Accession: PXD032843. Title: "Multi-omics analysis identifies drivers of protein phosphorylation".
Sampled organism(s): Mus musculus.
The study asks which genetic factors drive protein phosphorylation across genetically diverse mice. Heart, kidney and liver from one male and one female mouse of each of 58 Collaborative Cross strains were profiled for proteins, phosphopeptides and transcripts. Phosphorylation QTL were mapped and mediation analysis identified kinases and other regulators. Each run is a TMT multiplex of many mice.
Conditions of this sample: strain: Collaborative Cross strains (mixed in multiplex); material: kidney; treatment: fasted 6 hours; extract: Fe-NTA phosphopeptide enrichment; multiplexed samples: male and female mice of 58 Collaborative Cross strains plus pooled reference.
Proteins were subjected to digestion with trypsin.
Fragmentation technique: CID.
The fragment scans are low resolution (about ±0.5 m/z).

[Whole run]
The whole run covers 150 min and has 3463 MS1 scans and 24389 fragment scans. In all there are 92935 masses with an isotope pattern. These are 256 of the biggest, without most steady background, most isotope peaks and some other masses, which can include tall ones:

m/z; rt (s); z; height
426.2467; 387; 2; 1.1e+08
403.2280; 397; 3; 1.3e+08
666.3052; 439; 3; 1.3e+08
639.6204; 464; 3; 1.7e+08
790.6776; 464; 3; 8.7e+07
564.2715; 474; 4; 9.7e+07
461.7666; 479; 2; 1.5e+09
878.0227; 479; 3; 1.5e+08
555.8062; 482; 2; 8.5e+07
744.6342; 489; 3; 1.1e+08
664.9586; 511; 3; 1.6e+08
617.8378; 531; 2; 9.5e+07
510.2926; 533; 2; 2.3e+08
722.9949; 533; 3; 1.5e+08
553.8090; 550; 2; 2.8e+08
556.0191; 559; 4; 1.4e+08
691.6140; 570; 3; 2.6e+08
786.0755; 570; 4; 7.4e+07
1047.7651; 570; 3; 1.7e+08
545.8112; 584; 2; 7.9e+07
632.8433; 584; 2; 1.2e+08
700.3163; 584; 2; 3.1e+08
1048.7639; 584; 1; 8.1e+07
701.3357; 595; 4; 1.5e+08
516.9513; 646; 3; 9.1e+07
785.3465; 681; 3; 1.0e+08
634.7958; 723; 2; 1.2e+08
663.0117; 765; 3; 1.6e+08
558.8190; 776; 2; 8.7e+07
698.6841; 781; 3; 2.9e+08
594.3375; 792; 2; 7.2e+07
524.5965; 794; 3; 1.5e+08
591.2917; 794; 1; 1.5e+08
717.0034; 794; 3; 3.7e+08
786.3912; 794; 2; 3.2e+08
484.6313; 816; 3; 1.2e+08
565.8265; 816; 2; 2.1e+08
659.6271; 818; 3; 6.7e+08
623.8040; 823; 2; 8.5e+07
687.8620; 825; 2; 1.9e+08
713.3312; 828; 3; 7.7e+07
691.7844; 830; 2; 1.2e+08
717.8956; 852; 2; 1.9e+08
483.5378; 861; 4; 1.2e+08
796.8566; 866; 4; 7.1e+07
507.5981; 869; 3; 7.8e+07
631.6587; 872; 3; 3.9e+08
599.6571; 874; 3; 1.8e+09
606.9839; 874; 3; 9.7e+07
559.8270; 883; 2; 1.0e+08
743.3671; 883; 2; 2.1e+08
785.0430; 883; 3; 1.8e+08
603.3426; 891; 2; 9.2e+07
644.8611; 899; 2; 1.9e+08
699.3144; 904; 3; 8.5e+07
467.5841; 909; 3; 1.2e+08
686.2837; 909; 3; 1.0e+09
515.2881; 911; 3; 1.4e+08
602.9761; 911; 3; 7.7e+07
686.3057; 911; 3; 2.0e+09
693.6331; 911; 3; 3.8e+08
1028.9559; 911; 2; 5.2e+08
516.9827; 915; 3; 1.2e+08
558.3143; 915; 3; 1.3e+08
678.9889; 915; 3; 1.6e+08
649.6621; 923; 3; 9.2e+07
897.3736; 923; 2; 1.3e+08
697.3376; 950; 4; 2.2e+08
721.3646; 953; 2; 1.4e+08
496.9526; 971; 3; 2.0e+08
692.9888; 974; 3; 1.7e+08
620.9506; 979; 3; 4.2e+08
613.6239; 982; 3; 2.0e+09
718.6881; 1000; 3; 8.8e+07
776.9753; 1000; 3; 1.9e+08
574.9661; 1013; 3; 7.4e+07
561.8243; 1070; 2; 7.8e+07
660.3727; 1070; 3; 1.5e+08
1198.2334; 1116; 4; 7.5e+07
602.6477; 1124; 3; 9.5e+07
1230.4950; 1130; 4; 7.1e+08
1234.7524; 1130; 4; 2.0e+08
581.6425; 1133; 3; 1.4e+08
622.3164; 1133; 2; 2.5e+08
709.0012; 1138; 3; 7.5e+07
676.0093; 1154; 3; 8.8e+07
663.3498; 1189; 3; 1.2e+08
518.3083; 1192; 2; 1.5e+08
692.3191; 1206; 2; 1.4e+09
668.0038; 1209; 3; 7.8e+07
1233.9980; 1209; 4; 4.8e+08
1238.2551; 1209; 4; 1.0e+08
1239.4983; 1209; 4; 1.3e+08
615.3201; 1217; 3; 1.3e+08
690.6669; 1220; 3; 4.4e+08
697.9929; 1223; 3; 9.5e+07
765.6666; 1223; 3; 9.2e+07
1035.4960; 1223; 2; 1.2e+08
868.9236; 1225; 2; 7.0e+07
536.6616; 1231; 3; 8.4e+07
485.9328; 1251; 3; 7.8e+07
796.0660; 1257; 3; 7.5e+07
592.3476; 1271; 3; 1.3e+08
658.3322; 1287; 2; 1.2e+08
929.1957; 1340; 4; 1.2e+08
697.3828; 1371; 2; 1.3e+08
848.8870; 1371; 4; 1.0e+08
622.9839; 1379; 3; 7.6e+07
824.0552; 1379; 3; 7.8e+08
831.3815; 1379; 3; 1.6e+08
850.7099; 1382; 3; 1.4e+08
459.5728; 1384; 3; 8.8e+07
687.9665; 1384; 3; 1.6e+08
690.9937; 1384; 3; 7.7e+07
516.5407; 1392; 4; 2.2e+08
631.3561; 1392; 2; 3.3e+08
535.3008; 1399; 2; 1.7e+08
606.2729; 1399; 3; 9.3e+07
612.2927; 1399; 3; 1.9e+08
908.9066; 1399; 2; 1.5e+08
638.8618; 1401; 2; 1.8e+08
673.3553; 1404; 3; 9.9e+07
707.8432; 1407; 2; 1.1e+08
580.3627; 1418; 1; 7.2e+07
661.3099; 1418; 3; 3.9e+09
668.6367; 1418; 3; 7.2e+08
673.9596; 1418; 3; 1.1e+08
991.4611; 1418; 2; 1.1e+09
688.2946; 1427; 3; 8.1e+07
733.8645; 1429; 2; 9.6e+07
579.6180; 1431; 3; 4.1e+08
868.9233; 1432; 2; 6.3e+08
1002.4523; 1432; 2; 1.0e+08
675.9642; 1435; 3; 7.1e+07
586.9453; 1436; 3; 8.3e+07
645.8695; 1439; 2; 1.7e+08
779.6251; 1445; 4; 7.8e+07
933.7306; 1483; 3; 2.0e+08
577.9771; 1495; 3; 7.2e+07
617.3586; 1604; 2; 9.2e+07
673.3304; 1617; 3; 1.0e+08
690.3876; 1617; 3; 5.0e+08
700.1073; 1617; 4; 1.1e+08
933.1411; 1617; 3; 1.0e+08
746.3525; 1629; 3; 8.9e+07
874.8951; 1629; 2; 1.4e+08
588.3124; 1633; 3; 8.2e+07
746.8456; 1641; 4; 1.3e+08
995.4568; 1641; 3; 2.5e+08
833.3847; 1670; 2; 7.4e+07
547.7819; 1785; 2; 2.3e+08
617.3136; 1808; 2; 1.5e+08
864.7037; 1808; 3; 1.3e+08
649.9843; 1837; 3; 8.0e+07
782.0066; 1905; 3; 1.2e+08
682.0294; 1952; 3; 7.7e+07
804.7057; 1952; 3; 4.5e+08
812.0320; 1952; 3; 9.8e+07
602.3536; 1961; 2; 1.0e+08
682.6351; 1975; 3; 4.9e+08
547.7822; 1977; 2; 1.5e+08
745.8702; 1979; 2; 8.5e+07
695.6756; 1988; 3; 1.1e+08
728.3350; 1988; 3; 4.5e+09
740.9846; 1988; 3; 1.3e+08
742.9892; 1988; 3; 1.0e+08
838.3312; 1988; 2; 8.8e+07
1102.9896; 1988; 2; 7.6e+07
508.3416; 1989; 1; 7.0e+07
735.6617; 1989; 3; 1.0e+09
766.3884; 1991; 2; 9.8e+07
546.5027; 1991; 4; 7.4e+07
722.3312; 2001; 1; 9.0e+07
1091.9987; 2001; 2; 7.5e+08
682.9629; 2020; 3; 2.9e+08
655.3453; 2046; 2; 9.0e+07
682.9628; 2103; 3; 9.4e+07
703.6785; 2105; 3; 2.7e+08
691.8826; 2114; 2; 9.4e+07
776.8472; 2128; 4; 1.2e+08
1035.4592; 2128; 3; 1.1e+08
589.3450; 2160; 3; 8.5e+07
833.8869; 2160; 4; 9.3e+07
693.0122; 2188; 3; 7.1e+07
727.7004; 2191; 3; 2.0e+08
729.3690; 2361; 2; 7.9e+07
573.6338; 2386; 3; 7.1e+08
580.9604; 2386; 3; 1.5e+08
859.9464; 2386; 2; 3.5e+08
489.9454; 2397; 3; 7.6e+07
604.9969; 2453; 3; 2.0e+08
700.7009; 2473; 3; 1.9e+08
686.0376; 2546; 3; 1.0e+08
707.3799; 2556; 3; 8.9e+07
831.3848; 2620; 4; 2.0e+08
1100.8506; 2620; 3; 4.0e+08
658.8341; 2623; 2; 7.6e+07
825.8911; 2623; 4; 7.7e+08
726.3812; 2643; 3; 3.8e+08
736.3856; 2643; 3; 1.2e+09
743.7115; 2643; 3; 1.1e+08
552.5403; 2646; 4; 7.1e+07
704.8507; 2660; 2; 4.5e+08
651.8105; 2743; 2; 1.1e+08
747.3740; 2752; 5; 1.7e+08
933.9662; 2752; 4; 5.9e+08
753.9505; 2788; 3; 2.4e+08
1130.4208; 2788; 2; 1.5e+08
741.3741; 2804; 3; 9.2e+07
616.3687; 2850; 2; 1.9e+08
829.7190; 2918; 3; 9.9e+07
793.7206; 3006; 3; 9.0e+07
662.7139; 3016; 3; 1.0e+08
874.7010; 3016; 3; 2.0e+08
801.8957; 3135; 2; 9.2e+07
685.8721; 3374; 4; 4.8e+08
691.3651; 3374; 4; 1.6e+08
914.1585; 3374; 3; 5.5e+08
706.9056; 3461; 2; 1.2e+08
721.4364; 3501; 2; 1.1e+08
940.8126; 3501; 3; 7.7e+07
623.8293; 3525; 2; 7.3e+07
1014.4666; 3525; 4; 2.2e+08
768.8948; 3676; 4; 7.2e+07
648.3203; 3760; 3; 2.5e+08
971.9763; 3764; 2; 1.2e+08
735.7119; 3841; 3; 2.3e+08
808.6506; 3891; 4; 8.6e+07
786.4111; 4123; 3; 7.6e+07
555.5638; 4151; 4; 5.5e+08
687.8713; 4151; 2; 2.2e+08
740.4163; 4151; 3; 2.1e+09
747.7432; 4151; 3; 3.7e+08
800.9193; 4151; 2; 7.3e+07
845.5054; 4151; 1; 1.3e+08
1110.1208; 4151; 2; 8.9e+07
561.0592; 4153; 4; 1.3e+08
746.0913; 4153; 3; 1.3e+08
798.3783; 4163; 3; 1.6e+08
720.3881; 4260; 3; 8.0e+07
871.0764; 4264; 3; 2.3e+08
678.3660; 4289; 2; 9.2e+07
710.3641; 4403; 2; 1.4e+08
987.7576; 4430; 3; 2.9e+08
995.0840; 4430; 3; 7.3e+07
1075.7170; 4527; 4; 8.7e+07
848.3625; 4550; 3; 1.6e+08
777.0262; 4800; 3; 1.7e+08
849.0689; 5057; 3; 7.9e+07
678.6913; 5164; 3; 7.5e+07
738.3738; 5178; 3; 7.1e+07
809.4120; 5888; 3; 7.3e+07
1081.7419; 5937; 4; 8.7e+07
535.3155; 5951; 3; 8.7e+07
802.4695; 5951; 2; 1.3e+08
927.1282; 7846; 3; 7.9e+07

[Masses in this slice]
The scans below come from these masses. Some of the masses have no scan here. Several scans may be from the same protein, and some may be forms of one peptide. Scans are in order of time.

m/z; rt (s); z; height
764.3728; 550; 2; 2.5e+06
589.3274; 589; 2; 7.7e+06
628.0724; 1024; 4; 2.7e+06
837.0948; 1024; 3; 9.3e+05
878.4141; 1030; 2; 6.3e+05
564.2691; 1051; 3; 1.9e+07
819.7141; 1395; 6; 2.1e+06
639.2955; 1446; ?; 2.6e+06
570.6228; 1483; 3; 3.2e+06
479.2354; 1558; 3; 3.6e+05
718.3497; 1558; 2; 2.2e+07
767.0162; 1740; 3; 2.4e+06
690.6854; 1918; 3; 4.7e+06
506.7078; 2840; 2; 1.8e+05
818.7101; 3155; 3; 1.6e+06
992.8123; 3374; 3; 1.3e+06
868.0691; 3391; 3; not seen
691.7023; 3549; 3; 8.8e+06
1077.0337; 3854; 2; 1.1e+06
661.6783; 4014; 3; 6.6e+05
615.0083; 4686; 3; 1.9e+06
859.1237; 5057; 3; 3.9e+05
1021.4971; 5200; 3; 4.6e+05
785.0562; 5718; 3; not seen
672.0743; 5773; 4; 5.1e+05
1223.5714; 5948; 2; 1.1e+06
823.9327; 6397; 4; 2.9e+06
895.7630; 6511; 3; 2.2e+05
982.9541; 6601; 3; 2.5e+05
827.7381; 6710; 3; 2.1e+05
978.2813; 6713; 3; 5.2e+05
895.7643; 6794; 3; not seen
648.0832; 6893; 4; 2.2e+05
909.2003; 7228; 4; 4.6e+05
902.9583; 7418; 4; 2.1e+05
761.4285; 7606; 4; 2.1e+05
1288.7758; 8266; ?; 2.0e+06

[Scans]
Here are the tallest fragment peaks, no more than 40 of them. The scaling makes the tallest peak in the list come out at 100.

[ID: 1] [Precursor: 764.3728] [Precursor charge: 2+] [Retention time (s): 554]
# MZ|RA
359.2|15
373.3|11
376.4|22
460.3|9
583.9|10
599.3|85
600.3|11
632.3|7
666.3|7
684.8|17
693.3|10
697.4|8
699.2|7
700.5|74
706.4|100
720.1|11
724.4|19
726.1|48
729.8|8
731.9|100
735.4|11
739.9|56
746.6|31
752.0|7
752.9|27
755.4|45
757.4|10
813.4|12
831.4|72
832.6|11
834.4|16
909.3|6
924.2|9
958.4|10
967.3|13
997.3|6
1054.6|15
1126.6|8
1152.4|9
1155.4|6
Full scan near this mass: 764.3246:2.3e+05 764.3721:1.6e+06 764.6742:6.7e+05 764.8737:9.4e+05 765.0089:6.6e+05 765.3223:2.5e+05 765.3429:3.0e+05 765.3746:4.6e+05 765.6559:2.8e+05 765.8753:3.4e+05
First choice: (+304.21)-APS(+79.97)TSTPEPTR [speculative]; else (+304.21)-APSTS(+79.97)TPEPTR [speculative]; else (+304.21)-APST(+79.97)STPEPTR [speculative]; else (+304.21)-APSTST(+79.97)PEPTR [speculative]
The doubt is over which residue is modified.
Ions assigned (first sequence): 373.3 y3 | 376.4 b1 | 599.3 y5 | 600.3 y5 13C | 700.5 y6 | 755.4 p-18^2+ | 831.4 b6-98 | 1054.6 y10-98 | 1152.4 y10 | 1155.4 b8

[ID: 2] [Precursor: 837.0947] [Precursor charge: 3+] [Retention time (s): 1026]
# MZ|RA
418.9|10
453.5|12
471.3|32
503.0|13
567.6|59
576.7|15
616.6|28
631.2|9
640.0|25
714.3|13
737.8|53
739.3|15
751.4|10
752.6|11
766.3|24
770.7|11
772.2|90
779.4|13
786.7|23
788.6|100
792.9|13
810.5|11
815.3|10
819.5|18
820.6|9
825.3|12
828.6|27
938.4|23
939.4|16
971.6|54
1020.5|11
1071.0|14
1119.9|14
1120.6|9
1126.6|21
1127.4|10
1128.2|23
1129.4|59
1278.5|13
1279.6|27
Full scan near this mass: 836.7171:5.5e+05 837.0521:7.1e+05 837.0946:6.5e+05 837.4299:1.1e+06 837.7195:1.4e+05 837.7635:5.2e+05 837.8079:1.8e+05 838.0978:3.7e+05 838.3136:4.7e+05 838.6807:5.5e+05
First choice: (+304.21)-K(+304.21)VS(+79.97)VEPQDSHQDAQPR [firm]
Ions assigned: 418.9 b2^2+ | 453.5 b3-98^2+ | 471.3 y4 | 567.6 b5-98^2+ | 640.0 y11^2+ | 714.3 y6 | 737.8 b8-98^2+ | 779.4 b15^3+ | 786.7 b8^2+ | 788.6 y14-98^2+ | 819.5 b2-17 | 820.6 b2-17 13C | 828.6 y14-18^2+ | 938.4 y8 | 939.4 y8 13C | 1119.9 b14^2+ | 1278.5 y11

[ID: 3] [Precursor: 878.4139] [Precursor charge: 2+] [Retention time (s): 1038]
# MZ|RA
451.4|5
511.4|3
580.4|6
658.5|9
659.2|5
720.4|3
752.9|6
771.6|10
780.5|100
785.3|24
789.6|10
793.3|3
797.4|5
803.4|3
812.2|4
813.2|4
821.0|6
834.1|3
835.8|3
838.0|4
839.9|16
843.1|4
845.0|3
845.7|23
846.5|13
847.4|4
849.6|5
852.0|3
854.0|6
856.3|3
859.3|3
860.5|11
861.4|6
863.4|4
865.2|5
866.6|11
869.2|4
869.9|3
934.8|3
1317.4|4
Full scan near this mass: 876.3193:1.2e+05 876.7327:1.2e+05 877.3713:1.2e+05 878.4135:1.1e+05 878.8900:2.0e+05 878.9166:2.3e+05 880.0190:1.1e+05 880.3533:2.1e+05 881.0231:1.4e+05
First choice: (+304.21)-HS(+79.97)LAST(+79.97)DEK(+304.21) [tentative]; else (+304.21)-HS(+79.97)LAS(+79.97)TDEK(+304.21) [tentative]
The doubt is over which residue is modified.
Ions assigned (first sequence): 451.4 y1 | 511.4 b2-98 | 580.4 y2 | 793.3 b4 | 859.3 y4-17

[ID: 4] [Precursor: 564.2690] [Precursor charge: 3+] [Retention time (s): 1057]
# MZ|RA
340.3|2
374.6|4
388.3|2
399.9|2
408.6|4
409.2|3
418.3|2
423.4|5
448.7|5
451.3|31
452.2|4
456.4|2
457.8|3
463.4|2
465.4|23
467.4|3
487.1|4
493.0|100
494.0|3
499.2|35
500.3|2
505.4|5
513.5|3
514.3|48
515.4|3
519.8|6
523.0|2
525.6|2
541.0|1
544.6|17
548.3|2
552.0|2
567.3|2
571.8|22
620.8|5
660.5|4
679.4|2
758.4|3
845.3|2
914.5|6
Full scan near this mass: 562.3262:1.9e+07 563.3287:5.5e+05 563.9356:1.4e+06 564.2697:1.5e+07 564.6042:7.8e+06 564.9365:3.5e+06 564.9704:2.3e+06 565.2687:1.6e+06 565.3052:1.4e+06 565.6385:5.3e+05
First choice: (+304.21)-SAS(+79.97)QSS(+79.97)LDK(+304.21) [fair]; else (+304.21)-S(+79.97)ASQSS(+79.97)LDK(+304.21) [speculative]
The doubt is over which residue is modified.
Ions assigned (first sequence): 451.3 y1 | 452.2 y1 13C | 457.8 b6-98^2+ | 467.4 y5^2+ | 514.3 b7-98^2+ | 548.3 y2-18 | 571.8 b8-98^2+ | 620.8 b8^2+ | 660.5 b4-98 | 679.4 y3 | 758.4 b4 | 845.3 b5 | 914.5 b6-98

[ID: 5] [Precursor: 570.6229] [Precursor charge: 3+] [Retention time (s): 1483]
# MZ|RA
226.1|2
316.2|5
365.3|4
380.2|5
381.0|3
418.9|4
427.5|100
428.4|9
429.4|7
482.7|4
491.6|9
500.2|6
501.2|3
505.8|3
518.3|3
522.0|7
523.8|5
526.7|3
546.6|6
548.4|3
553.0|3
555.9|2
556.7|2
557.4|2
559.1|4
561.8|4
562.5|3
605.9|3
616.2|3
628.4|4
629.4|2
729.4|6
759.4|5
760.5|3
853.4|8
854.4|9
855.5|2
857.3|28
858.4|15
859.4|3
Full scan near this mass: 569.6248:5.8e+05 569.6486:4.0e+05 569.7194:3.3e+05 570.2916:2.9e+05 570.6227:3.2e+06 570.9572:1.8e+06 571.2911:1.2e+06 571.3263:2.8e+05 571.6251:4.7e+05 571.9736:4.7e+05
First choice: (+304.21)-S(+79.97)SGLQPQGAPEVR [tentative]; else (+304.21)-SS(+79.97)GLQPQGAPEVR [tentative]
The doubt is over which residue is modified.
Ions assigned (first sequence): 427.5 y8^2+ | 491.6 y9^2+ | 500.2 y4 | 518.3 b3-98 | 556.7 b9-98^2+ | 559.1 b2 | 616.2 b3 | 628.4 y6 | 729.4 b4 | 853.4 y8 | 857.3 b5 | 858.4 b5 13C

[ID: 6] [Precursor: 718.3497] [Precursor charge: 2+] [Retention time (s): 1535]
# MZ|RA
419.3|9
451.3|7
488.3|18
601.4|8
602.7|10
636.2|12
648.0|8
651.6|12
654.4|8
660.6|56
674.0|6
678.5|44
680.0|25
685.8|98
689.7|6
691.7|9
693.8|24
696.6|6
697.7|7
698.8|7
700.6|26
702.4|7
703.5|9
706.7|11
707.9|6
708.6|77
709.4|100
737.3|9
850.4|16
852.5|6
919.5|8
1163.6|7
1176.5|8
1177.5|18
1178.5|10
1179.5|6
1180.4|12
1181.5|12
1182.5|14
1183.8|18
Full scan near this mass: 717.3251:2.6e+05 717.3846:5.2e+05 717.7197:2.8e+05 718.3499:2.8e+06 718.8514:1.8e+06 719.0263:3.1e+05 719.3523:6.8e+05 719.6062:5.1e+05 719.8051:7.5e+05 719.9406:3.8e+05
First choice: (+304.21)-NS(+79.97)LTGSSVMR [firm]
Ions assigned: 419.3 b1 | 488.3 b2-98 | 601.4 b3-98 | 636.2 y6 | 702.4 b4-98 | 709.4 p-18^2+ | 737.3 y7 | 850.4 y8 | 919.5 y9-98 | 1163.6 b9-98

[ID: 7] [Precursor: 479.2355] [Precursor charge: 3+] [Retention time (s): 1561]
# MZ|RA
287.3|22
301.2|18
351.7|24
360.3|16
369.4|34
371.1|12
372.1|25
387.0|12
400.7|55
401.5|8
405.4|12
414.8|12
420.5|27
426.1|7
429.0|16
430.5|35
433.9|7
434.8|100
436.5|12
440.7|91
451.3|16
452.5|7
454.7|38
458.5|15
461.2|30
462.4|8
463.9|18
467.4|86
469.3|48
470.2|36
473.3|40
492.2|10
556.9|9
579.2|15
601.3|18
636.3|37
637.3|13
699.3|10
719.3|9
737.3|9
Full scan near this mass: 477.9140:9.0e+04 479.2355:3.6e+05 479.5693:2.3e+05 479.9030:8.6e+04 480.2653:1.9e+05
First choice: (+304.21)-NS(+79.97)LTGSSVMR [firm]
Ions assigned: 369.4 y7^2+ | 405.4 y3 | 426.1 y8^2+ | 463.9 b6-18^2+ | 467.4 b7-98^2+ | 492.2 y4 | 579.2 y5 | 601.3 b3-98 | 636.3 y6 | 637.3 y6 13C | 699.3 b3 | 737.3 y7

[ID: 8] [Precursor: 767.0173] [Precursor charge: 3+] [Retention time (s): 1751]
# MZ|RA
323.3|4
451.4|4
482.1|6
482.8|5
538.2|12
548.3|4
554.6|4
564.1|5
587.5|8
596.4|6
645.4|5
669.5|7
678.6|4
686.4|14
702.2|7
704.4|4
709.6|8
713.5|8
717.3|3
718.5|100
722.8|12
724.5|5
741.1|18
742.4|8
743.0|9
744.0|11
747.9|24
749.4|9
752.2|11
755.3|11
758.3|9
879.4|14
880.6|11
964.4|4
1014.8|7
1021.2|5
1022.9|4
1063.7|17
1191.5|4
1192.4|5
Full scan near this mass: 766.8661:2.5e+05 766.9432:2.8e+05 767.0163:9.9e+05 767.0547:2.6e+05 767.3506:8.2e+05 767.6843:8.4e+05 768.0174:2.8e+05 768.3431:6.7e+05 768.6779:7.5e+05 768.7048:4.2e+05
First choice: (+304.21)-ETENQGLDISS(+79.97)PGMSGHR [tentative]; else (+304.21)-ETENQGLDIS(+79.97)SPGMSGHR [speculative]
The doubt is over which residue is modified.
Ions assigned (first sequence): 554.6 y10^2+ | 741.1 y7 | 752.2 y14-18^2+ | 1191.5 b8

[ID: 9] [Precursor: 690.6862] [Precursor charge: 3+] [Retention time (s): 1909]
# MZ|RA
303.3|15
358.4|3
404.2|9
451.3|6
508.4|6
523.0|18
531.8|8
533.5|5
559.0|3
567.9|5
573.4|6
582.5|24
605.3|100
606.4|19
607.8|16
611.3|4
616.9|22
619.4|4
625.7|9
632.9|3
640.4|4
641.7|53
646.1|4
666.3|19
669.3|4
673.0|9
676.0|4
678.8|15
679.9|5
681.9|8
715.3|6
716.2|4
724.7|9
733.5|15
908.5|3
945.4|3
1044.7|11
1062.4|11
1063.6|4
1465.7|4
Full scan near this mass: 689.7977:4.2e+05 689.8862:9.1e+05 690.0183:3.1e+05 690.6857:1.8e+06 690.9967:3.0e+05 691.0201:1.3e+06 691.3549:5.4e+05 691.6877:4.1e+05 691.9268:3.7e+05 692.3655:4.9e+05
First choice: (+304.21)-AMS(+79.97)TTSVTSSQPGK(+304.21) [speculative]; else (+304.21)-AMST(+79.97)TSVTSSQPGK(+304.21) [speculative]; else (+304.21)-AMSTT(+79.97)SVTSSQPGK(+304.21) [speculative]; else (+304.21)-AMSTTS(+79.97)VTSSQPGK(+304.21) [speculative]
The doubt is over which residue is modified.
Ions assigned (first sequence): 303.3 y3^2+ | 451.3 y1 | 508.4 y2 | 523.0 b7-18^2+ | 531.8 b7^2+ | 533.5 b8-98^2+ | 573.4 b8-18^2+ | 582.5 b8^2+ | 605.3 y3 | 606.4 y3 13C | 616.9 b9-18^2+ | 625.7 b9^2+ | 669.3 b10^2+ | 715.3 y4-18 | 724.7 b11-18^2+ or b11-17^2+ | 733.5 y4 | 945.4 b6-18 | 1062.4 b7 | 1063.6 b7 13C

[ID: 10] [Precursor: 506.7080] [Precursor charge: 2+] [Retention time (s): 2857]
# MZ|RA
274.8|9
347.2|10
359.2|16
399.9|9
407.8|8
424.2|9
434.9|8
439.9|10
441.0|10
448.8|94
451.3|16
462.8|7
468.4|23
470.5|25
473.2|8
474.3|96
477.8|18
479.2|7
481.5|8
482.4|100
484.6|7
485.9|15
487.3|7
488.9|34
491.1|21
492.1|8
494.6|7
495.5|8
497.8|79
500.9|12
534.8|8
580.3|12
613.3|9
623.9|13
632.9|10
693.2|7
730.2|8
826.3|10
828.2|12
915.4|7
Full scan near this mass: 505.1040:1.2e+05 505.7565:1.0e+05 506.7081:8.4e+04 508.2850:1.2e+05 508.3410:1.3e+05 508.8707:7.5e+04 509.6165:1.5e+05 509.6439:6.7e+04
First choice: none found

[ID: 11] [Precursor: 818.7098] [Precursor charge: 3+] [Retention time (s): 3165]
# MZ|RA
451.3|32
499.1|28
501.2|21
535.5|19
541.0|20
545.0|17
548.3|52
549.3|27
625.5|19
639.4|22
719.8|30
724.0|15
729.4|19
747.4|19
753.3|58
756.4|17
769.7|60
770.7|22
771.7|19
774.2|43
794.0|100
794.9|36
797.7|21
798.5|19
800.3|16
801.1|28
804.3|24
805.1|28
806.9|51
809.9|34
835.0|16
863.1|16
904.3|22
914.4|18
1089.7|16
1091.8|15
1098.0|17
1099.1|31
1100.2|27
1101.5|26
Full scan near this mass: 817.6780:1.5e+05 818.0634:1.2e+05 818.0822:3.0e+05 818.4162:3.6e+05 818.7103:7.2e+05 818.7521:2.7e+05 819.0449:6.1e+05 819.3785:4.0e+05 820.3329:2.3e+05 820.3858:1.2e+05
First choice: (+304.21)-ETEHISSPWGESS(+79.97)PEELR [fair]; else (+304.21)-ETEHISSPWGES(+79.97)SPEELR [speculative]; else (+304.21)-ETEHISS(+79.97)PWGESSPEELR [speculative]
The doubt is over which residue is modified.
Ions assigned (first sequence): 501.2 b6^2+ | 545.0 b7^2+ | 914.4 b5 | 1091.8 b17-98^2+

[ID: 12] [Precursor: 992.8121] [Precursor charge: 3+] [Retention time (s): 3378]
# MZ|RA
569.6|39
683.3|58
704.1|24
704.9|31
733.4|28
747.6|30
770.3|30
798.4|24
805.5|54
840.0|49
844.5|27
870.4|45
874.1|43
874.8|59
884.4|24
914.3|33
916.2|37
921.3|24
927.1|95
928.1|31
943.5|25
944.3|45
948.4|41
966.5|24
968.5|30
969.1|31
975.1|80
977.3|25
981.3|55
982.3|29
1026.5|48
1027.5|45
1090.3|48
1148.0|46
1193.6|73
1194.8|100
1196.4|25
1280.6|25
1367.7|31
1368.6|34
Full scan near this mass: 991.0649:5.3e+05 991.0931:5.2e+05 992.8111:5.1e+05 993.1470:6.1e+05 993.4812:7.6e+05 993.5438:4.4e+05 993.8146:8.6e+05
First choice: (+304.21)-TQAQHSS(+79.97)PGEMASSPQGLDNPALLR [fair]; else (+304.21)-TQAQHS(+79.97)SPGEMASSPQGLDNPALLR [speculative]
The doubt is over which residue is modified.
Ions assigned (first sequence): 683.3 y6 | 704.1 b10^2+ | 733.4 b4 | 770.3 b11^2+ | 798.4 y7 | 805.5 b12^2+ | 870.4 b5 | 927.1 y18^2+ | 968.5 y9 | 1026.5 b7-98 | 1090.3 b18^2+ | 1193.6 y11 | 1280.6 y12 | 1367.7 y13

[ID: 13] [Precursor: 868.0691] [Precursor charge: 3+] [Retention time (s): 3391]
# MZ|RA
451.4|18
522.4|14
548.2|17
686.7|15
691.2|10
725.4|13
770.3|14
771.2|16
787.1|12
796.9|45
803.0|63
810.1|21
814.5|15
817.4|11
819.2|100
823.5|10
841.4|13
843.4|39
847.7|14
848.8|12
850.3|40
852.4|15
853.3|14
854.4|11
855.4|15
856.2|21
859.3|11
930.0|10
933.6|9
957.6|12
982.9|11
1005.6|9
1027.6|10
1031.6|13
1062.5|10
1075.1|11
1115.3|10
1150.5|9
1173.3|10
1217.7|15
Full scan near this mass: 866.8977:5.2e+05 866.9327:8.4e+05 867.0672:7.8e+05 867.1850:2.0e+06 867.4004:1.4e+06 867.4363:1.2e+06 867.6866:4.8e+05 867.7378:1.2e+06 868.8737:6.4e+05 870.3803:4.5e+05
First choice: no peptide assigned

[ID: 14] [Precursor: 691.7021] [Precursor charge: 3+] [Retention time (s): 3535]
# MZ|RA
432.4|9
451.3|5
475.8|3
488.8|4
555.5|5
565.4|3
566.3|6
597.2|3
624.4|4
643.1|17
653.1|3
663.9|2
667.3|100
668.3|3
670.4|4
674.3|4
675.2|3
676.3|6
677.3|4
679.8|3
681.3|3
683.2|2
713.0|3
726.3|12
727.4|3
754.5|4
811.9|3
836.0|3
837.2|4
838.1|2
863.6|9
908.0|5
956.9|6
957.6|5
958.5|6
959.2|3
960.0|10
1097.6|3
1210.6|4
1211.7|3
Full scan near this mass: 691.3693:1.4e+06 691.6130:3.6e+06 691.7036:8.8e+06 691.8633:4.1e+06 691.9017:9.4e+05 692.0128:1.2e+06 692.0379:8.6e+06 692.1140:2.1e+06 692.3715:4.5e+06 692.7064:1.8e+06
First choice: (+304.21)-GTFASLSELHC(+57.02)DK(+304.21) [firm]
Ions assigned: 432.4 y4^2+ or b6-18^2+ | 451.3 y1 | 566.3 y2 | 674.3 b10^2+ | 681.3 b4 | 726.3 y3 | 727.4 y3 13C | 754.5 b11^2+ | 811.9 b12^2+ | 863.6 y4 or b6-18 | 958.5 y5-18 | 1097.6 b8 | 1210.6 b9 | 1211.7 b9 13C

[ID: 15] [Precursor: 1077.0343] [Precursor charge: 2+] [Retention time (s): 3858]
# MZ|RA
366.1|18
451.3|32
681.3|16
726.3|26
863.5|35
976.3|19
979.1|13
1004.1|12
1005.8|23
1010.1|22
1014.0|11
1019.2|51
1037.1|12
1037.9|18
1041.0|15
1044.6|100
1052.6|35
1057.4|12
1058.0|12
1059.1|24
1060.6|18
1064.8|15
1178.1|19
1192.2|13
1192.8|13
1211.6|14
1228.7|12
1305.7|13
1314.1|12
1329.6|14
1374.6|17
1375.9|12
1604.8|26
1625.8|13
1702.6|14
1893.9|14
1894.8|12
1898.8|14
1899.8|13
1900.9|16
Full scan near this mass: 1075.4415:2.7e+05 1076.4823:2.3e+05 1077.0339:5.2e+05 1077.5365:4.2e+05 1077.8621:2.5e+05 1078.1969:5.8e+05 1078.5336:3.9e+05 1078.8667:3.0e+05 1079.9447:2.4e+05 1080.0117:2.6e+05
Compared with scan 14, this peptide measures about 79.97 Da heavier. Recurring here: scan 14's b4, y1 and y3.
First choice: (+304.21)-GTFAS(+79.97)LSELHC(+57.02)DK(+304.21) [fair]; else (+304.21)-GTFASLS(+79.97)ELHC(+57.02)DK(+304.21) [speculative]; else (+304.21)-GT(+79.97)FASLSELHC(+57.02)DK(+304.21) [speculative]
The doubt is over which residue is modified.
Ions assigned (first sequence): 451.3 y1 | 681.3 b4 | 726.3 y3 | 863.5 y4 or b6-98 | 976.3 y5 | 1305.7 y8 | 1329.6 b10-98 | 1374.6 y9-98 | 1604.8 b12-98 | 1702.6 b12

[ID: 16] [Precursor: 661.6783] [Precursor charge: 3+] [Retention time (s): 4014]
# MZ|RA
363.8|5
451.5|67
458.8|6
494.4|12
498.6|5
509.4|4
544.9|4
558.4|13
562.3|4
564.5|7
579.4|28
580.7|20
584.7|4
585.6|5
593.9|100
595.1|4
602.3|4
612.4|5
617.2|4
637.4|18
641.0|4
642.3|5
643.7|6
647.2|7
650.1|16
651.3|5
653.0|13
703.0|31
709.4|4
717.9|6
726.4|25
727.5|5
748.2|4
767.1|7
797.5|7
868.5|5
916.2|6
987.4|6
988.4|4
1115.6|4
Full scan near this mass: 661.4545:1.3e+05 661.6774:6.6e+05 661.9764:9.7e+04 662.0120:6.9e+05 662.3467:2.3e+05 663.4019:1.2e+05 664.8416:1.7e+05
First choice: (+304.21)-DFT(+79.97)PAAQAAFQK(+304.21) [firm]
Ions assigned: 363.8 y3^2+ | 451.5 y1 | 494.4 b6^2+ | 509.4 b7-98^2+ | 544.9 b8-98^2+ | 558.4 b7^2+ | 579.4 y2 | 593.9 b8^2+ | 703.0 b10^2+ | 717.9 b11-98^2+ | 726.4 y3 | 727.5 y3 13C | 797.5 y4 | 868.5 y5 | 987.4 b6 | 988.4 b6 13C | 1115.6 b7

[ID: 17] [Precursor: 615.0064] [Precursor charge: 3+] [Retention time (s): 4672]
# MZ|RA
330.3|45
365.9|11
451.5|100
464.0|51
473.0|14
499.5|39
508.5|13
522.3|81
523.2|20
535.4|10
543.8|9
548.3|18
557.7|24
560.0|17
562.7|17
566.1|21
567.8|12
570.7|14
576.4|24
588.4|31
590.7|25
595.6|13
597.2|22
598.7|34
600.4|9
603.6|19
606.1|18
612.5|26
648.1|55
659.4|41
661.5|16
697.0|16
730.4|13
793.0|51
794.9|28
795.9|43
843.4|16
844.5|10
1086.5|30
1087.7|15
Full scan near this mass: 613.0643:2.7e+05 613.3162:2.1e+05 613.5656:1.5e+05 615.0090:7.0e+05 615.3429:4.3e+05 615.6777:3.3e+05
First choice: (+304.21)-WAS(+79.97)LVTAAHAK(+304.21) [good]; else (+304.21)-WASLVT(+79.97)AAHAK(+304.21) [speculative]
The doubt is over which residue is modified.
Ions assigned (first sequence): 330.3 y3^2+ | 451.5 y1 | 473.0 b6-98^2+ | 508.5 b7-98^2+ | 522.3 y2 | 523.2 y2 13C | 543.8 b8-98^2+ | 557.7 b7^2+ or y8^2+ | 612.5 b9-98^2+ | 648.1 b10-98^2+ | 659.4 y3 | 661.5 b9^2+ | 697.0 b10^2+ | 730.4 y4

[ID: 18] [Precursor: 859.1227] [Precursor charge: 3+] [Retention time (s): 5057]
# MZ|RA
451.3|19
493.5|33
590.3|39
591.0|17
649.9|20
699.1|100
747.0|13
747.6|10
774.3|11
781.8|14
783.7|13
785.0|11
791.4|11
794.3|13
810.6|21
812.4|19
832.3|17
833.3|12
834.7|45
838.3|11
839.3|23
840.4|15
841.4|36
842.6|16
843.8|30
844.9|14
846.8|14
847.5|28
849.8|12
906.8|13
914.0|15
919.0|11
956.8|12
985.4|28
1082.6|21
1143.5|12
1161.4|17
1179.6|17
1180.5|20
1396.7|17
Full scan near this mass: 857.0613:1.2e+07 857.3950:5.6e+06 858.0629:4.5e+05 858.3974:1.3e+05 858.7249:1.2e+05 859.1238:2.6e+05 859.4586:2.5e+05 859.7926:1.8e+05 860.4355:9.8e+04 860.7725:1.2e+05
First choice: (+304.21)-RGS(+79.97)LGEEGPEPPPPPPLPLVR [good]
Ions assigned: 493.5 y9^2+ | 590.3 y11^2+ | 649.9 b10-98^2+ | 699.1 b10^2+ | 747.0 b12-98^2+ | 747.6 b11^2+ | 791.4 y7 | 838.3 b5-17 | 843.8 b14-98^2+ | 985.4 y9 | 1082.6 y10 | 1179.6 y11 | 1396.7 b10

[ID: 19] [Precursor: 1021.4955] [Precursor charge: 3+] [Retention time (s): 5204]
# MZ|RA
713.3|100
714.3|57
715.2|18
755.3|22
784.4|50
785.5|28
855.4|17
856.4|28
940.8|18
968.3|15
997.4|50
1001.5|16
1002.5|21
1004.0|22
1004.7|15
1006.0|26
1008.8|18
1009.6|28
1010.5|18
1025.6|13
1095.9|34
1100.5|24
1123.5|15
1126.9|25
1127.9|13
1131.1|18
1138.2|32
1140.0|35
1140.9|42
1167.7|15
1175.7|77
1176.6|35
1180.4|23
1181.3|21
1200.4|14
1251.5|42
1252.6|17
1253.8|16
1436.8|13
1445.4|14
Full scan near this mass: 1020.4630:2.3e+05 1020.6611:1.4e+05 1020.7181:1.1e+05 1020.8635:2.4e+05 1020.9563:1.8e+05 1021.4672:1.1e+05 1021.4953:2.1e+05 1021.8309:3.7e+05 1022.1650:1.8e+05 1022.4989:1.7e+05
First choice: (+304.21)-S(+79.97)PGEPSAAVAPAAAGC(+57.02)EAASAAAPAALWR [fair]; else (+304.21)-SPGEPS(+79.97)AAVAPAAAGC(+57.02)EAASAAAPAALWR [speculative]; else (+304.21)-SPGEPSAAVAPAAAGC(+57.02)EAAS(+79.97)AAAPAALWR [speculative]
The doubt is over which residue is modified.
Ions assigned (first sequence): 713.3 y6 | 714.3 y6 13C | 755.3 b4 | 784.4 y7 | 785.5 y7 13C | 855.4 y8 | 1025.6 b19^2+ | 1131.1 b22-18^2+ | 1140.0 b22^2+ | 1175.7 b23^2+ | 1180.4 b9 | 1181.3 b9 13C | 1251.5 b10 | 1252.6 b10 13C

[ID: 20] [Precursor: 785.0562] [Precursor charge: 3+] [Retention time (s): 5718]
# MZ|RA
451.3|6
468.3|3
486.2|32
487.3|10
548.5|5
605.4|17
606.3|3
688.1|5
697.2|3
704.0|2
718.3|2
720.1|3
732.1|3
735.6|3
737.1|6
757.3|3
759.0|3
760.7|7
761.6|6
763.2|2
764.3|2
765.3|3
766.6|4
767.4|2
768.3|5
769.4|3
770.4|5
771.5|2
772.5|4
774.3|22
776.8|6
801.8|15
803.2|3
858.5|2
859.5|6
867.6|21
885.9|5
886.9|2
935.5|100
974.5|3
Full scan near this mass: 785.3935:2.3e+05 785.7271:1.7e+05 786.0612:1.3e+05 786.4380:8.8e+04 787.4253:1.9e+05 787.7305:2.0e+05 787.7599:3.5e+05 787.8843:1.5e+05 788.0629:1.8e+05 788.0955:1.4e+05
First choice: (+304.21)-GLGSS(+79.97)ETVGS(+79.97)VGGHGRK(+304.21) [speculative]; else (+304.21)-GLGSS(+79.97)ET(+79.97)VGSVGGHGRK(+304.21) [speculative]; else (+304.21)-GLGS(+79.97)SETVGS(+79.97)VGGHGRK(+304.21) [speculative]; else (+304.21)-GLGS(+79.97)S(+79.97)ETVGSVGGHGRK(+304.21) [speculative]
The doubt is over which residue is modified.
Ions assigned (first sequence): 451.3 y1 | 735.6 y12-98^2+ | 801.8 y4 | 858.5 y5 | 867.6 y13^2+

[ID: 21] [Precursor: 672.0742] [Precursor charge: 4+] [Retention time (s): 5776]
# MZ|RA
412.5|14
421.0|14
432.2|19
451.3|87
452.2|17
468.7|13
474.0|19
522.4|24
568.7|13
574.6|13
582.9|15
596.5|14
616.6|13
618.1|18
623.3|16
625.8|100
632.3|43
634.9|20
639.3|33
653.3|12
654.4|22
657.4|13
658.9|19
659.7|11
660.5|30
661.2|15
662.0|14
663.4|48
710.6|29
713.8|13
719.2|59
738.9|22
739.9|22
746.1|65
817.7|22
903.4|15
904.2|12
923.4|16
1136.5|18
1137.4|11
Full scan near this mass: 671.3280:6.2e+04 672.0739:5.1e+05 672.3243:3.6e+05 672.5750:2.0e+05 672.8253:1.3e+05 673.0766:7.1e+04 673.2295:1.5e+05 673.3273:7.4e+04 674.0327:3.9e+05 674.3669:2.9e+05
First choice: (+304.21)-YFDSFGDLS(+79.97)SASAIM(+15.99)GNAK(+304.21) [tentative]; else (+304.21)-YFDSFGDLSSAS(+79.97)AIM(+15.99)GNAK(+304.21) [speculative]; else (+304.21)-YFDSFGDLSS(+79.97)ASAIM(+15.99)GNAK(+304.21) [speculative]
The doubt is over which residue is modified.
Ions assigned (first sequence): 421.0 y5^2+ | 451.3 y1 | 452.2 y1 13C | 522.4 y2 | 719.2 y11^2+ | 738.9 b11-98^2+ | 923.4 b14^2+ | 1136.5 b7 | 1137.4 b7 13C

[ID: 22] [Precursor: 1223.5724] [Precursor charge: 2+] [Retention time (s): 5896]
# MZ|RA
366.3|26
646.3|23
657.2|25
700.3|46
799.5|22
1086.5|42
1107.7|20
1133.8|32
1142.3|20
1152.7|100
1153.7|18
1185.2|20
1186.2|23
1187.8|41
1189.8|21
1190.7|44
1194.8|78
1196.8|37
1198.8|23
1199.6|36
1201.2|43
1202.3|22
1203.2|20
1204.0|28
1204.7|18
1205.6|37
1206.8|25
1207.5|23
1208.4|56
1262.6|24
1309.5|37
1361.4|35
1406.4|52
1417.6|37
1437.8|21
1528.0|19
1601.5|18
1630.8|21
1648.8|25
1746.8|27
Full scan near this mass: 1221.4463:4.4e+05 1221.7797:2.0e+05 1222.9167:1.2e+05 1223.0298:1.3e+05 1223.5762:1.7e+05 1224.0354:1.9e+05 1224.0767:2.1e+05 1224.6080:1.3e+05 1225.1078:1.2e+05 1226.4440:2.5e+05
First choice: (+304.21)-LEVTS(+79.97)DSEDASEVPEWLR [tentative]; else (+304.21)-LEVT(+79.97)SDSEDASEVPEWLR [speculative]
The doubt is over which residue is modified.
Ions assigned (first sequence): 646.3 b3 | 700.3 y5 | 799.5 y6 | 1086.5 y9 | 1262.6 b9-98 | 1417.6 y12 | 1648.8 b13-98 | 1746.8 b13

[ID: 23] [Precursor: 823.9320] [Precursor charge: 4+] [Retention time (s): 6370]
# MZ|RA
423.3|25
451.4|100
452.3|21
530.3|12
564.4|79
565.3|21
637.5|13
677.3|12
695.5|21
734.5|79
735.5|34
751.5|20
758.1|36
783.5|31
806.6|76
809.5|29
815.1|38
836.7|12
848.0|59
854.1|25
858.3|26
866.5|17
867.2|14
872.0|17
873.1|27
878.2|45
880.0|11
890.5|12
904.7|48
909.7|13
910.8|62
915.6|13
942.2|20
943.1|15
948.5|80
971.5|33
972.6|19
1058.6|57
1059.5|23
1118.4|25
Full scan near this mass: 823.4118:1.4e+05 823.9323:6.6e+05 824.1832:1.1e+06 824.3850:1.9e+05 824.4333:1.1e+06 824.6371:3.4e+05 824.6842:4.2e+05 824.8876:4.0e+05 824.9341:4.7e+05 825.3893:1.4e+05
First choice: (+304.21)-NYLYLSPSGNTS(+79.97)PPGSPTQNVGLLK(+304.21) [tentative]; else (+304.21)-NYLYLSPSGNTSPPGS(+79.97)PTQNVGLLK(+304.21) [speculative]; else (+304.21)-NYLYLSPS(+79.97)GNTSPPGSPTQNVGLLK(+304.21) [speculative]; else (+304.21)-NYLYLS(+79.97)PSGNTSPPGSPTQNVGLLK(+304.21) [speculative]
The doubt is over which residue is modified.
Ions assigned (first sequence): 451.4 y1 | 452.3 y1 13C | 564.4 y2 | 637.5 y9^2+ | 677.3 y3 or b3-18 | 695.5 b3 | 734.5 y4 | 735.5 y4 13C | 758.1 y12^2+ | 806.6 y13^2+ | 948.5 y16-98^2+ | 971.5 b5 | 972.6 b5 13C | 1058.6 b6 | 1059.5 b6 13C | 1118.4 y19^2+

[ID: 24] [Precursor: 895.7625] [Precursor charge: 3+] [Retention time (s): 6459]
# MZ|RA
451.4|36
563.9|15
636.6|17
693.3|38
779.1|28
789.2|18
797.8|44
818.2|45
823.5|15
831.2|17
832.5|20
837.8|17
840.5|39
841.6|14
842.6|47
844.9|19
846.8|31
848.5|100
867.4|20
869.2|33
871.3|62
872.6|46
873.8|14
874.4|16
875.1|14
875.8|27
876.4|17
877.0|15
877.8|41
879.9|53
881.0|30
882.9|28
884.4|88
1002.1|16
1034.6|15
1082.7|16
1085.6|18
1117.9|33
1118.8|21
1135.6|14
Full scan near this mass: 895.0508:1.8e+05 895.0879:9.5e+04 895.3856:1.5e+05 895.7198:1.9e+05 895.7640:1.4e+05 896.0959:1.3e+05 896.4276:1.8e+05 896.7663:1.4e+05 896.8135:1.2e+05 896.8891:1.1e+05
First choice: (+304.21)-YFDS(+79.97)FGDLSSASAIM(+15.99)GNAK(+304.21) [speculative]; else (+304.21)-YFDSFGDLSSAS(+79.97)AIM(+15.99)GNAK(+304.21) [speculative]; else (+304.21)-YFDSFGDLS(+79.97)SASAIM(+15.99)GNAK(+304.21) [speculative]; else (+304.21)-YFDSFGDLSS(+79.97)ASAIM(+15.99)GNAK(+304.21) [speculative]
The doubt is over which residue is modified.
Ions assigned (first sequence): 451.4 y1 | 636.6 y3 | 693.3 y4 | 779.1 b11-18^2+ | 818.2 b13-98^2+ | 823.5 y5-17 | 831.2 b12^2+ | 840.5 y5 | 841.6 y5 13C | 874.4 b14-98^2+ | 1082.7 b17^2+ | 1117.9 b18^2+

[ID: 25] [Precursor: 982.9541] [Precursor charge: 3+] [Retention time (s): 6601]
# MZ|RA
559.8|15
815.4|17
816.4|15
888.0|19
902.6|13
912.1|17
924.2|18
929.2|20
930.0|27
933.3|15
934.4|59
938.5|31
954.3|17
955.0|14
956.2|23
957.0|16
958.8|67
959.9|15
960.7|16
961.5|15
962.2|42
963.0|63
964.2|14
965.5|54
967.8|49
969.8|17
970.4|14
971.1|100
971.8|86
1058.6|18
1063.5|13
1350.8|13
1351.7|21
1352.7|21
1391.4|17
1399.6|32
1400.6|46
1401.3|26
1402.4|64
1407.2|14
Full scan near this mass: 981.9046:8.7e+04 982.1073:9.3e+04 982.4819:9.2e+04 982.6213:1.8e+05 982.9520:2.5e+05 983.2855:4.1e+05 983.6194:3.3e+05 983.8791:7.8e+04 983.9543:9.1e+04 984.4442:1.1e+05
First choice: no peptide assigned

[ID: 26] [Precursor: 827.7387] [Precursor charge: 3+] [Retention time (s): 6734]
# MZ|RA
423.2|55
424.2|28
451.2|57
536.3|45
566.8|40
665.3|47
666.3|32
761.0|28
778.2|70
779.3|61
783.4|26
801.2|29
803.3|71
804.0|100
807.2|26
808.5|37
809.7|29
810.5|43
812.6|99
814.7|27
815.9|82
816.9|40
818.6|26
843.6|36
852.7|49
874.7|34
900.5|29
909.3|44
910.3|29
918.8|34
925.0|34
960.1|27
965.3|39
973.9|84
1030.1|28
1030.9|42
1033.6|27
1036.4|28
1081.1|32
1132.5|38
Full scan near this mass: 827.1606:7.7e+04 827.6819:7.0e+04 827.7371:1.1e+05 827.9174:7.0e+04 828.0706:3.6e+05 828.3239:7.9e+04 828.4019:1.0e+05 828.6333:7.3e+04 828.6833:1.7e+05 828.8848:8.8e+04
First choice: (+304.21)-LSGQNTMGSQDS(+79.97)LLEITFR [tentative]; else (+304.21)-LSGQNTMGS(+79.97)QDSLLEITFR [speculative]; else (+304.21)-LSGQNT(+79.97)MGSQDSLLEITFR [speculative]
The doubt is over which residue is modified.
Ions assigned (first sequence): 423.2 y3 | 536.3 y4 | 665.3 y5 | 852.7 b13^2+ | 909.3 b14^2+ | 973.9 b15^2+ | 1030.1 b16^2+

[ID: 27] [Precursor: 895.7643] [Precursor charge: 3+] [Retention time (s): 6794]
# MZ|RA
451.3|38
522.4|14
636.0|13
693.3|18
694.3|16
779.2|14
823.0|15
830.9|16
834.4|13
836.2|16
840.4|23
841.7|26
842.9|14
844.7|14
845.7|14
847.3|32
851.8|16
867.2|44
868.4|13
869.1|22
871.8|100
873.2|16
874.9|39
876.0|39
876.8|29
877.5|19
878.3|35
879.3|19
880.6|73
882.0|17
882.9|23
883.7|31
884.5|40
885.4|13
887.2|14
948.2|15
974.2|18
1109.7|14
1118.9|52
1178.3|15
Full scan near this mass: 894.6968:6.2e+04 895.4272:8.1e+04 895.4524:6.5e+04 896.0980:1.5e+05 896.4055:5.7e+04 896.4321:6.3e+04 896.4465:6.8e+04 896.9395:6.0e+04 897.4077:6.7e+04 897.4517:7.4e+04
First choice: (+304.21)-YFDS(+79.97)FGDLSSASAIM(+15.99)GNAK(+304.21) [speculative]; else (+304.21)-YFDSFGDLSSAS(+79.97)AIM(+15.99)GNAK(+304.21) [speculative]; else (+304.21)-YFDSFGDLS(+79.97)SASAIM(+15.99)GNAK(+304.21) [speculative]; else (+304.21)-YFDSFGDLSS(+79.97)ASAIM(+15.99)GNAK(+304.21) [speculative]
The doubt is over which residue is modified.
Ions assigned (first sequence): 451.3 y1 | 522.4 y2 | 693.3 y4 | 840.4 y5 | 867.2 b13^2+ | 874.9 b14-98^2+ | 948.2 b15-98^2+ | 1109.7 y18^2+

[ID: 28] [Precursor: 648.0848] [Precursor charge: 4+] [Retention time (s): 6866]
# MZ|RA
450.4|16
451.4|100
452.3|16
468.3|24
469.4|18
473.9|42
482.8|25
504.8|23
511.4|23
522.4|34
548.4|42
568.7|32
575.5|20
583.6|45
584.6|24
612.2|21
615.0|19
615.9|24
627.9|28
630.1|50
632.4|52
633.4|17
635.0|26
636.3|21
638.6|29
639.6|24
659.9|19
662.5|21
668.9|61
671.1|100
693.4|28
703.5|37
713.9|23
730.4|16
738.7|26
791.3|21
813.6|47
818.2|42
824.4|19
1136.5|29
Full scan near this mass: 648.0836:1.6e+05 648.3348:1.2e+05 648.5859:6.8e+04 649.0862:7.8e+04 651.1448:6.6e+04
First choice: (+304.21)-YFDSFGDLSSASAIMGNAK(+304.21) [firm]
Ions assigned: 451.4 y1 | 452.3 y1 13C | 468.3 b1 | 504.8 y7^2+ | 522.4 y2 | 548.4 y8^2+ | 583.6 y9^2+ | 636.3 y3 | 659.9 b9-18^2+ | 668.9 b9^2+ | 671.1 y11^2+ | 693.4 y4 | 703.5 b10-18^2+ | 730.4 b3 | 791.3 b12^2+ | 813.6 y14^2+ | 818.2 b13-18^2+ | 824.4 y5 | 1136.5 b7

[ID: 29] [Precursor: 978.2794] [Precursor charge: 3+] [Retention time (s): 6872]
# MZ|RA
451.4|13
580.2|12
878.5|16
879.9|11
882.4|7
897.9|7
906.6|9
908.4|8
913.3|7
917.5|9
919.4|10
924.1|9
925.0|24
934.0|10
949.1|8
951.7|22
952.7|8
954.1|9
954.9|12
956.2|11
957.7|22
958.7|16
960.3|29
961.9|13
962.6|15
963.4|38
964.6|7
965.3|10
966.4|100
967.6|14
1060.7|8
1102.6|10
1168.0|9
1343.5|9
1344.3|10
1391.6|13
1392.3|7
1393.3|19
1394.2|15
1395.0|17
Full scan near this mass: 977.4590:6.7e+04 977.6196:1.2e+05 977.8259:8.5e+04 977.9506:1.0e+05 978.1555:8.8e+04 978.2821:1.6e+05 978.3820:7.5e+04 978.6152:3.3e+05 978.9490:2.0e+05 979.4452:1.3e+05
First choice: no peptide assigned

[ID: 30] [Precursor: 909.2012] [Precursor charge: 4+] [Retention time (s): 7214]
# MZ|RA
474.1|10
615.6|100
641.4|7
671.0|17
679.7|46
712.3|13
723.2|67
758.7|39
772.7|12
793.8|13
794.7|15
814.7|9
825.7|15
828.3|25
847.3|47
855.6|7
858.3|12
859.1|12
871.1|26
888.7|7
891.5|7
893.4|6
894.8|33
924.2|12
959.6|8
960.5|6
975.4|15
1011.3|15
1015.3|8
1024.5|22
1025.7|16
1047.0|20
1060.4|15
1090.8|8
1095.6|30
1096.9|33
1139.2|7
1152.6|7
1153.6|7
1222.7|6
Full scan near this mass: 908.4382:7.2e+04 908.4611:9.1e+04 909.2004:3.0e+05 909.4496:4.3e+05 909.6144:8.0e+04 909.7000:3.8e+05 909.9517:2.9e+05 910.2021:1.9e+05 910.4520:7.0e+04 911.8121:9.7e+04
First choice: (+42.01)-ADEVALALQAAGS(+79.97)PSAAAAMEAASQPADEPLRK(+304.21) [good]; else (+42.01)-ADEVALALQAAGSPS(+79.97)AAAAMEAASQPADEPLRK(+304.21) [speculative]
The doubt is over which residue is modified.
Ions assigned (first sequence): 474.1 y5^2+ | 615.6 y8^2+ | 641.4 b6 | 679.7 y9^2+ | 712.3 b7 | 723.2 y10^2+ | 758.7 y11^2+ | 772.7 y20^3+ | 828.3 y21^3+ | 847.3 y22^3+ | 859.1 b18^2+ | 871.1 y23^3+ | 894.8 b19^2+ or y24^3+ | 924.2 y14^2+ | 959.6 y15^2+ | 975.4 b21-98^2+ | 1011.3 b22-98^2+ | 1015.3 b21-18^2+ | 1024.5 b10 or b21^2+ | 1095.6 b11 or b23^2+ | 1139.2 b24^2+ | 1152.6 b12

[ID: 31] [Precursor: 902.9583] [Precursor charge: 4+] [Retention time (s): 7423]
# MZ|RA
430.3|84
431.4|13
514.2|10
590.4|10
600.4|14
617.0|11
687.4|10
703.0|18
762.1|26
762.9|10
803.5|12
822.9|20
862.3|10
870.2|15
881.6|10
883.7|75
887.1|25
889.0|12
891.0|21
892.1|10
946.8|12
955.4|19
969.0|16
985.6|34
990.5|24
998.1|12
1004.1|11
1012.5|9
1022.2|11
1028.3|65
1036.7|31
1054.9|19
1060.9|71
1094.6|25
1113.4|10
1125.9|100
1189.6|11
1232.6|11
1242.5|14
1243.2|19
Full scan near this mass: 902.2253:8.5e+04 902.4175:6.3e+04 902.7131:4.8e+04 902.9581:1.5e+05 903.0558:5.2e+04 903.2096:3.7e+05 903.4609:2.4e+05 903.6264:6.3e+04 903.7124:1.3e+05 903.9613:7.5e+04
First choice: (+304.21)-VSTS(+79.97)PVGLPSIDPSGNSPSAAAPLTSFSGIPGTR [fair]; else (+304.21)-VS(+79.97)TSPVGLPSIDPSGNSPSAAAPLTSFSGIPGTR [speculative]; else (+304.21)-VST(+79.97)SPVGLPSIDPSGNSPSAAAPLTSFSGIPGTR [speculative]
The doubt is over which residue is modified.
Ions assigned (first sequence): 430.3 y4 | 431.4 y4 13C | 600.4 y6 | 617.0 y12^2+ | 687.4 y7 | 955.4 b6 | 1012.5 b7 | 1036.7 y22^2+ | 1125.9 b8 | 1232.6 y12 | 1242.5 y26^2+

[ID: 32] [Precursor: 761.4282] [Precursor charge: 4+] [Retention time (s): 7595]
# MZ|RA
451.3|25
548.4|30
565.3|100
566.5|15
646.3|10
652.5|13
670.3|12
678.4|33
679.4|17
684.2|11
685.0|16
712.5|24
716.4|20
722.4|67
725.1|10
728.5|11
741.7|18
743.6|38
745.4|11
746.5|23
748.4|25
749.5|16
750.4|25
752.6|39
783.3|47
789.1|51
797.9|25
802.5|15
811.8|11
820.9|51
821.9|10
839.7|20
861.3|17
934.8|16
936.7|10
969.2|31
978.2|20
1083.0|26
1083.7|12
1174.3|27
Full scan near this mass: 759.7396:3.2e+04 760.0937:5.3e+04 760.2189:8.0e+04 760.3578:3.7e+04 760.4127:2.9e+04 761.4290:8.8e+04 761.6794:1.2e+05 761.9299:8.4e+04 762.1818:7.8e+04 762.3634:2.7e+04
First choice: (+304.21)-K(+304.21)LSFTES(+79.97)LTGDSPLLSLNK(+304.21) [speculative]; else (+304.21)-K(+304.21)LS(+79.97)FTESLTGDSPLLSLNK(+304.21) [speculative]; else (+304.21)-K(+304.21)LSFT(+79.97)ESLTGDSPLLSLNK(+304.21) [speculative]; else (+304.21)-K(+304.21)LSFTESLTGDS(+79.97)PLLSLNK(+304.21) [speculative]
The doubt is over which residue is modified.
Ions assigned (first sequence): 451.3 y1 | 565.3 y2 | 566.5 y2 13C | 646.3 y9^2+ | 678.4 y3 | 679.4 y3 13C | 725.1 y11^2+ | 741.7 b7^2+ | 748.4 y4-17 | 749.5 y4-17 13C | 797.9 b8^2+ | 934.8 b11^2+ | 969.2 b12-18^2+ | 978.2 b12^2+ | 1083.0 b14^2+ | 1174.3 b16-18^2+

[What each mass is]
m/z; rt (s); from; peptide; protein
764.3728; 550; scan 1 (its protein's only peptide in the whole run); (+304.21)-APS(+79.97)TSTPEPTR (site uncertain); Enah (rests on one peptide)
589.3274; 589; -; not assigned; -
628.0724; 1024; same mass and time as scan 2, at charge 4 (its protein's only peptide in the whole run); (+304.21)-K(+304.21)VS(+79.97)VEPQDSHQDAQPR; Slco2b1 (rests on one peptide)
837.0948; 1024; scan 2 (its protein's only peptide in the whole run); (+304.21)-K(+304.21)VS(+79.97)VEPQDSHQDAQPR; Slco2b1 (rests on one peptide)
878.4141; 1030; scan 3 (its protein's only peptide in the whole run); (+304.21)-HS(+79.97)LAST(+79.97)DEK(+304.21) (site uncertain); Lrp1 (rests on one peptide)
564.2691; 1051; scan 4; (+304.21)-SAS(+79.97)QSS(+79.97)LDK(+304.21) (uncertain); Spag9, if the peptide is right
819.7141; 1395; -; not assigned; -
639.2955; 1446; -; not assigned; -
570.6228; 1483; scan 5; (+304.21)-S(+79.97)SGLQPQGAPEVR (site uncertain); Kif13b
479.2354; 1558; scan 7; (+304.21)-NS(+79.97)LTGSSVMR; Myo7b
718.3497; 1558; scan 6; (+304.21)-NS(+79.97)LTGSSVMR; Myo7b
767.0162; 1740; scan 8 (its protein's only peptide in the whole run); (+304.21)-ETENQGLDISS(+79.97)PGMSGHR (only a guess); Taf7, if the peptide is right (rests on one peptide)
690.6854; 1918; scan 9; (+304.21)-AMS(+79.97)TTSVTSSQPGK(+304.21) (site uncertain); Dbnl
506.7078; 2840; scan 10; not assigned; -
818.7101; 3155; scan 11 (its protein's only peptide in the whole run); (+304.21)-ETEHISSPWGESS(+79.97)PEELR (site uncertain); Wdr59 (rests on one peptide)
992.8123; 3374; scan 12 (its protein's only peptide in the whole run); (+304.21)-TQAQHSS(+79.97)PGEMASSPQGLDNPALLR (site uncertain); Ddi2 (rests on one peptide)
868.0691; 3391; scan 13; not assigned; -
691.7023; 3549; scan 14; (+304.21)-GTFASLSELHC(+57.02)DK(+304.21); Hbb-b1 (or a close relative)
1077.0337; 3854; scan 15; (+304.21)-GTFAS(+79.97)LSELHC(+57.02)DK(+304.21) (site uncertain); Hbb-b1 (or a close relative)
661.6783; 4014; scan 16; (+304.21)-DFT(+79.97)PAAQAAFQK(+304.21); Hbb-b1 (or a close relative)
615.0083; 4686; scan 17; (+304.21)-WAS(+79.97)LVTAAHAK(+304.21) (site uncertain); Myo7b
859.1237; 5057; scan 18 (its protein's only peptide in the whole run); (+304.21)-RGS(+79.97)LGEEGPEPPPPPPLPLVR; Nfatc4 (rests on one peptide)
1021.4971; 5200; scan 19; (+304.21)-S(+79.97)PGEPSAAVAPAAAGC(+57.02)EAASAAAPAALWR (site uncertain); Sirt1
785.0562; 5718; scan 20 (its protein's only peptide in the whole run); (+304.21)-GLGSS(+79.97)ETVGS(+79.97)VGGHGRK(+304.21) (only a guess); Igfn1, if the peptide is right (rests on one peptide)
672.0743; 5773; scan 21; (+304.21)-YFDSFGDLS(+79.97)SASAIM(+15.99)GNAK(+304.21) (site uncertain); Hbb-b1 (or a close relative)
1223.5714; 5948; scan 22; (+304.21)-LEVTS(+79.97)DSEDASEVPEWLR (site uncertain); Kif13b
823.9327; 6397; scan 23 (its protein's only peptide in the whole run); (+304.21)-NYLYLSPSGNTS(+79.97)PPGSPTQNVGLLK(+304.21) (site uncertain); Tpd52 (rests on one peptide)
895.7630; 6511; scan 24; (+304.21)-YFDS(+79.97)FGDLSSASAIM(+15.99)GNAK(+304.21) (site uncertain); Hbb-b1 (or a close relative)
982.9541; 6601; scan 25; not assigned; -
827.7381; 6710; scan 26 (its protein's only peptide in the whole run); (+304.21)-LSGQNTMGSQDS(+79.97)LLEITFR (site uncertain); Nos1ap (rests on one peptide)
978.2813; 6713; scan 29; not assigned; -
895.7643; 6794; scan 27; (+304.21)-YFDS(+79.97)FGDLSSASAIM(+15.99)GNAK(+304.21) (site uncertain); Hbb-b1 (or a close relative)
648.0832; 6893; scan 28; (+304.21)-YFDSFGDLSSASAIMGNAK(+304.21); Hbb-b1 (or a close relative)
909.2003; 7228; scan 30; (+42.01)-ADEVALALQAAGS(+79.97)PSAAAAMEAASQPADEPLRK(+304.21) (site uncertain); Sirt1
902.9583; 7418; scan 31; (+304.21)-VSTS(+79.97)PVGLPSIDPSGNSPSAAAPLTSFSGIPGTR (site uncertain); Ankhd1
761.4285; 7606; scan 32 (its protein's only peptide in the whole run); (+304.21)-K(+304.21)LSFTES(+79.97)LTGDSPLLSLNK(+304.21) (site uncertain); Nfkb1 (rests on one peptide)
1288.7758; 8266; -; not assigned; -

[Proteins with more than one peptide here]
- Scans 5 and 22: 2 peptides of Kinesin family member 13B (Kif13b, A0A286YCV9). These scans cover residues 1705-1722 and 1798-1810 of its 1847 residues.
- Scans 6, 7 and 17: 2 peptides of Unconventional myosin-VIIb (Myo7b, Q99MZ6). These scans cover residues 1033-1042 and 1366-1376 of its 2113 residues.
- Scans 14, 15, 16, 21, 24, 27 and 28: 3 peptides of Hemoglobin subunit beta-1 (Hbb-b1, P02088). These scans cover residues 42-60, 84-96 and 122-133 of its 147 residues. 2 of the peptides could also come from a close relative.
- Scans 19 and 30: 2 peptides of NAD-dependent protein deacetylase sirtuin-1 (Sirt1, Q923E4). These scans cover residues 2-34 and 46-74 of its 737 residues.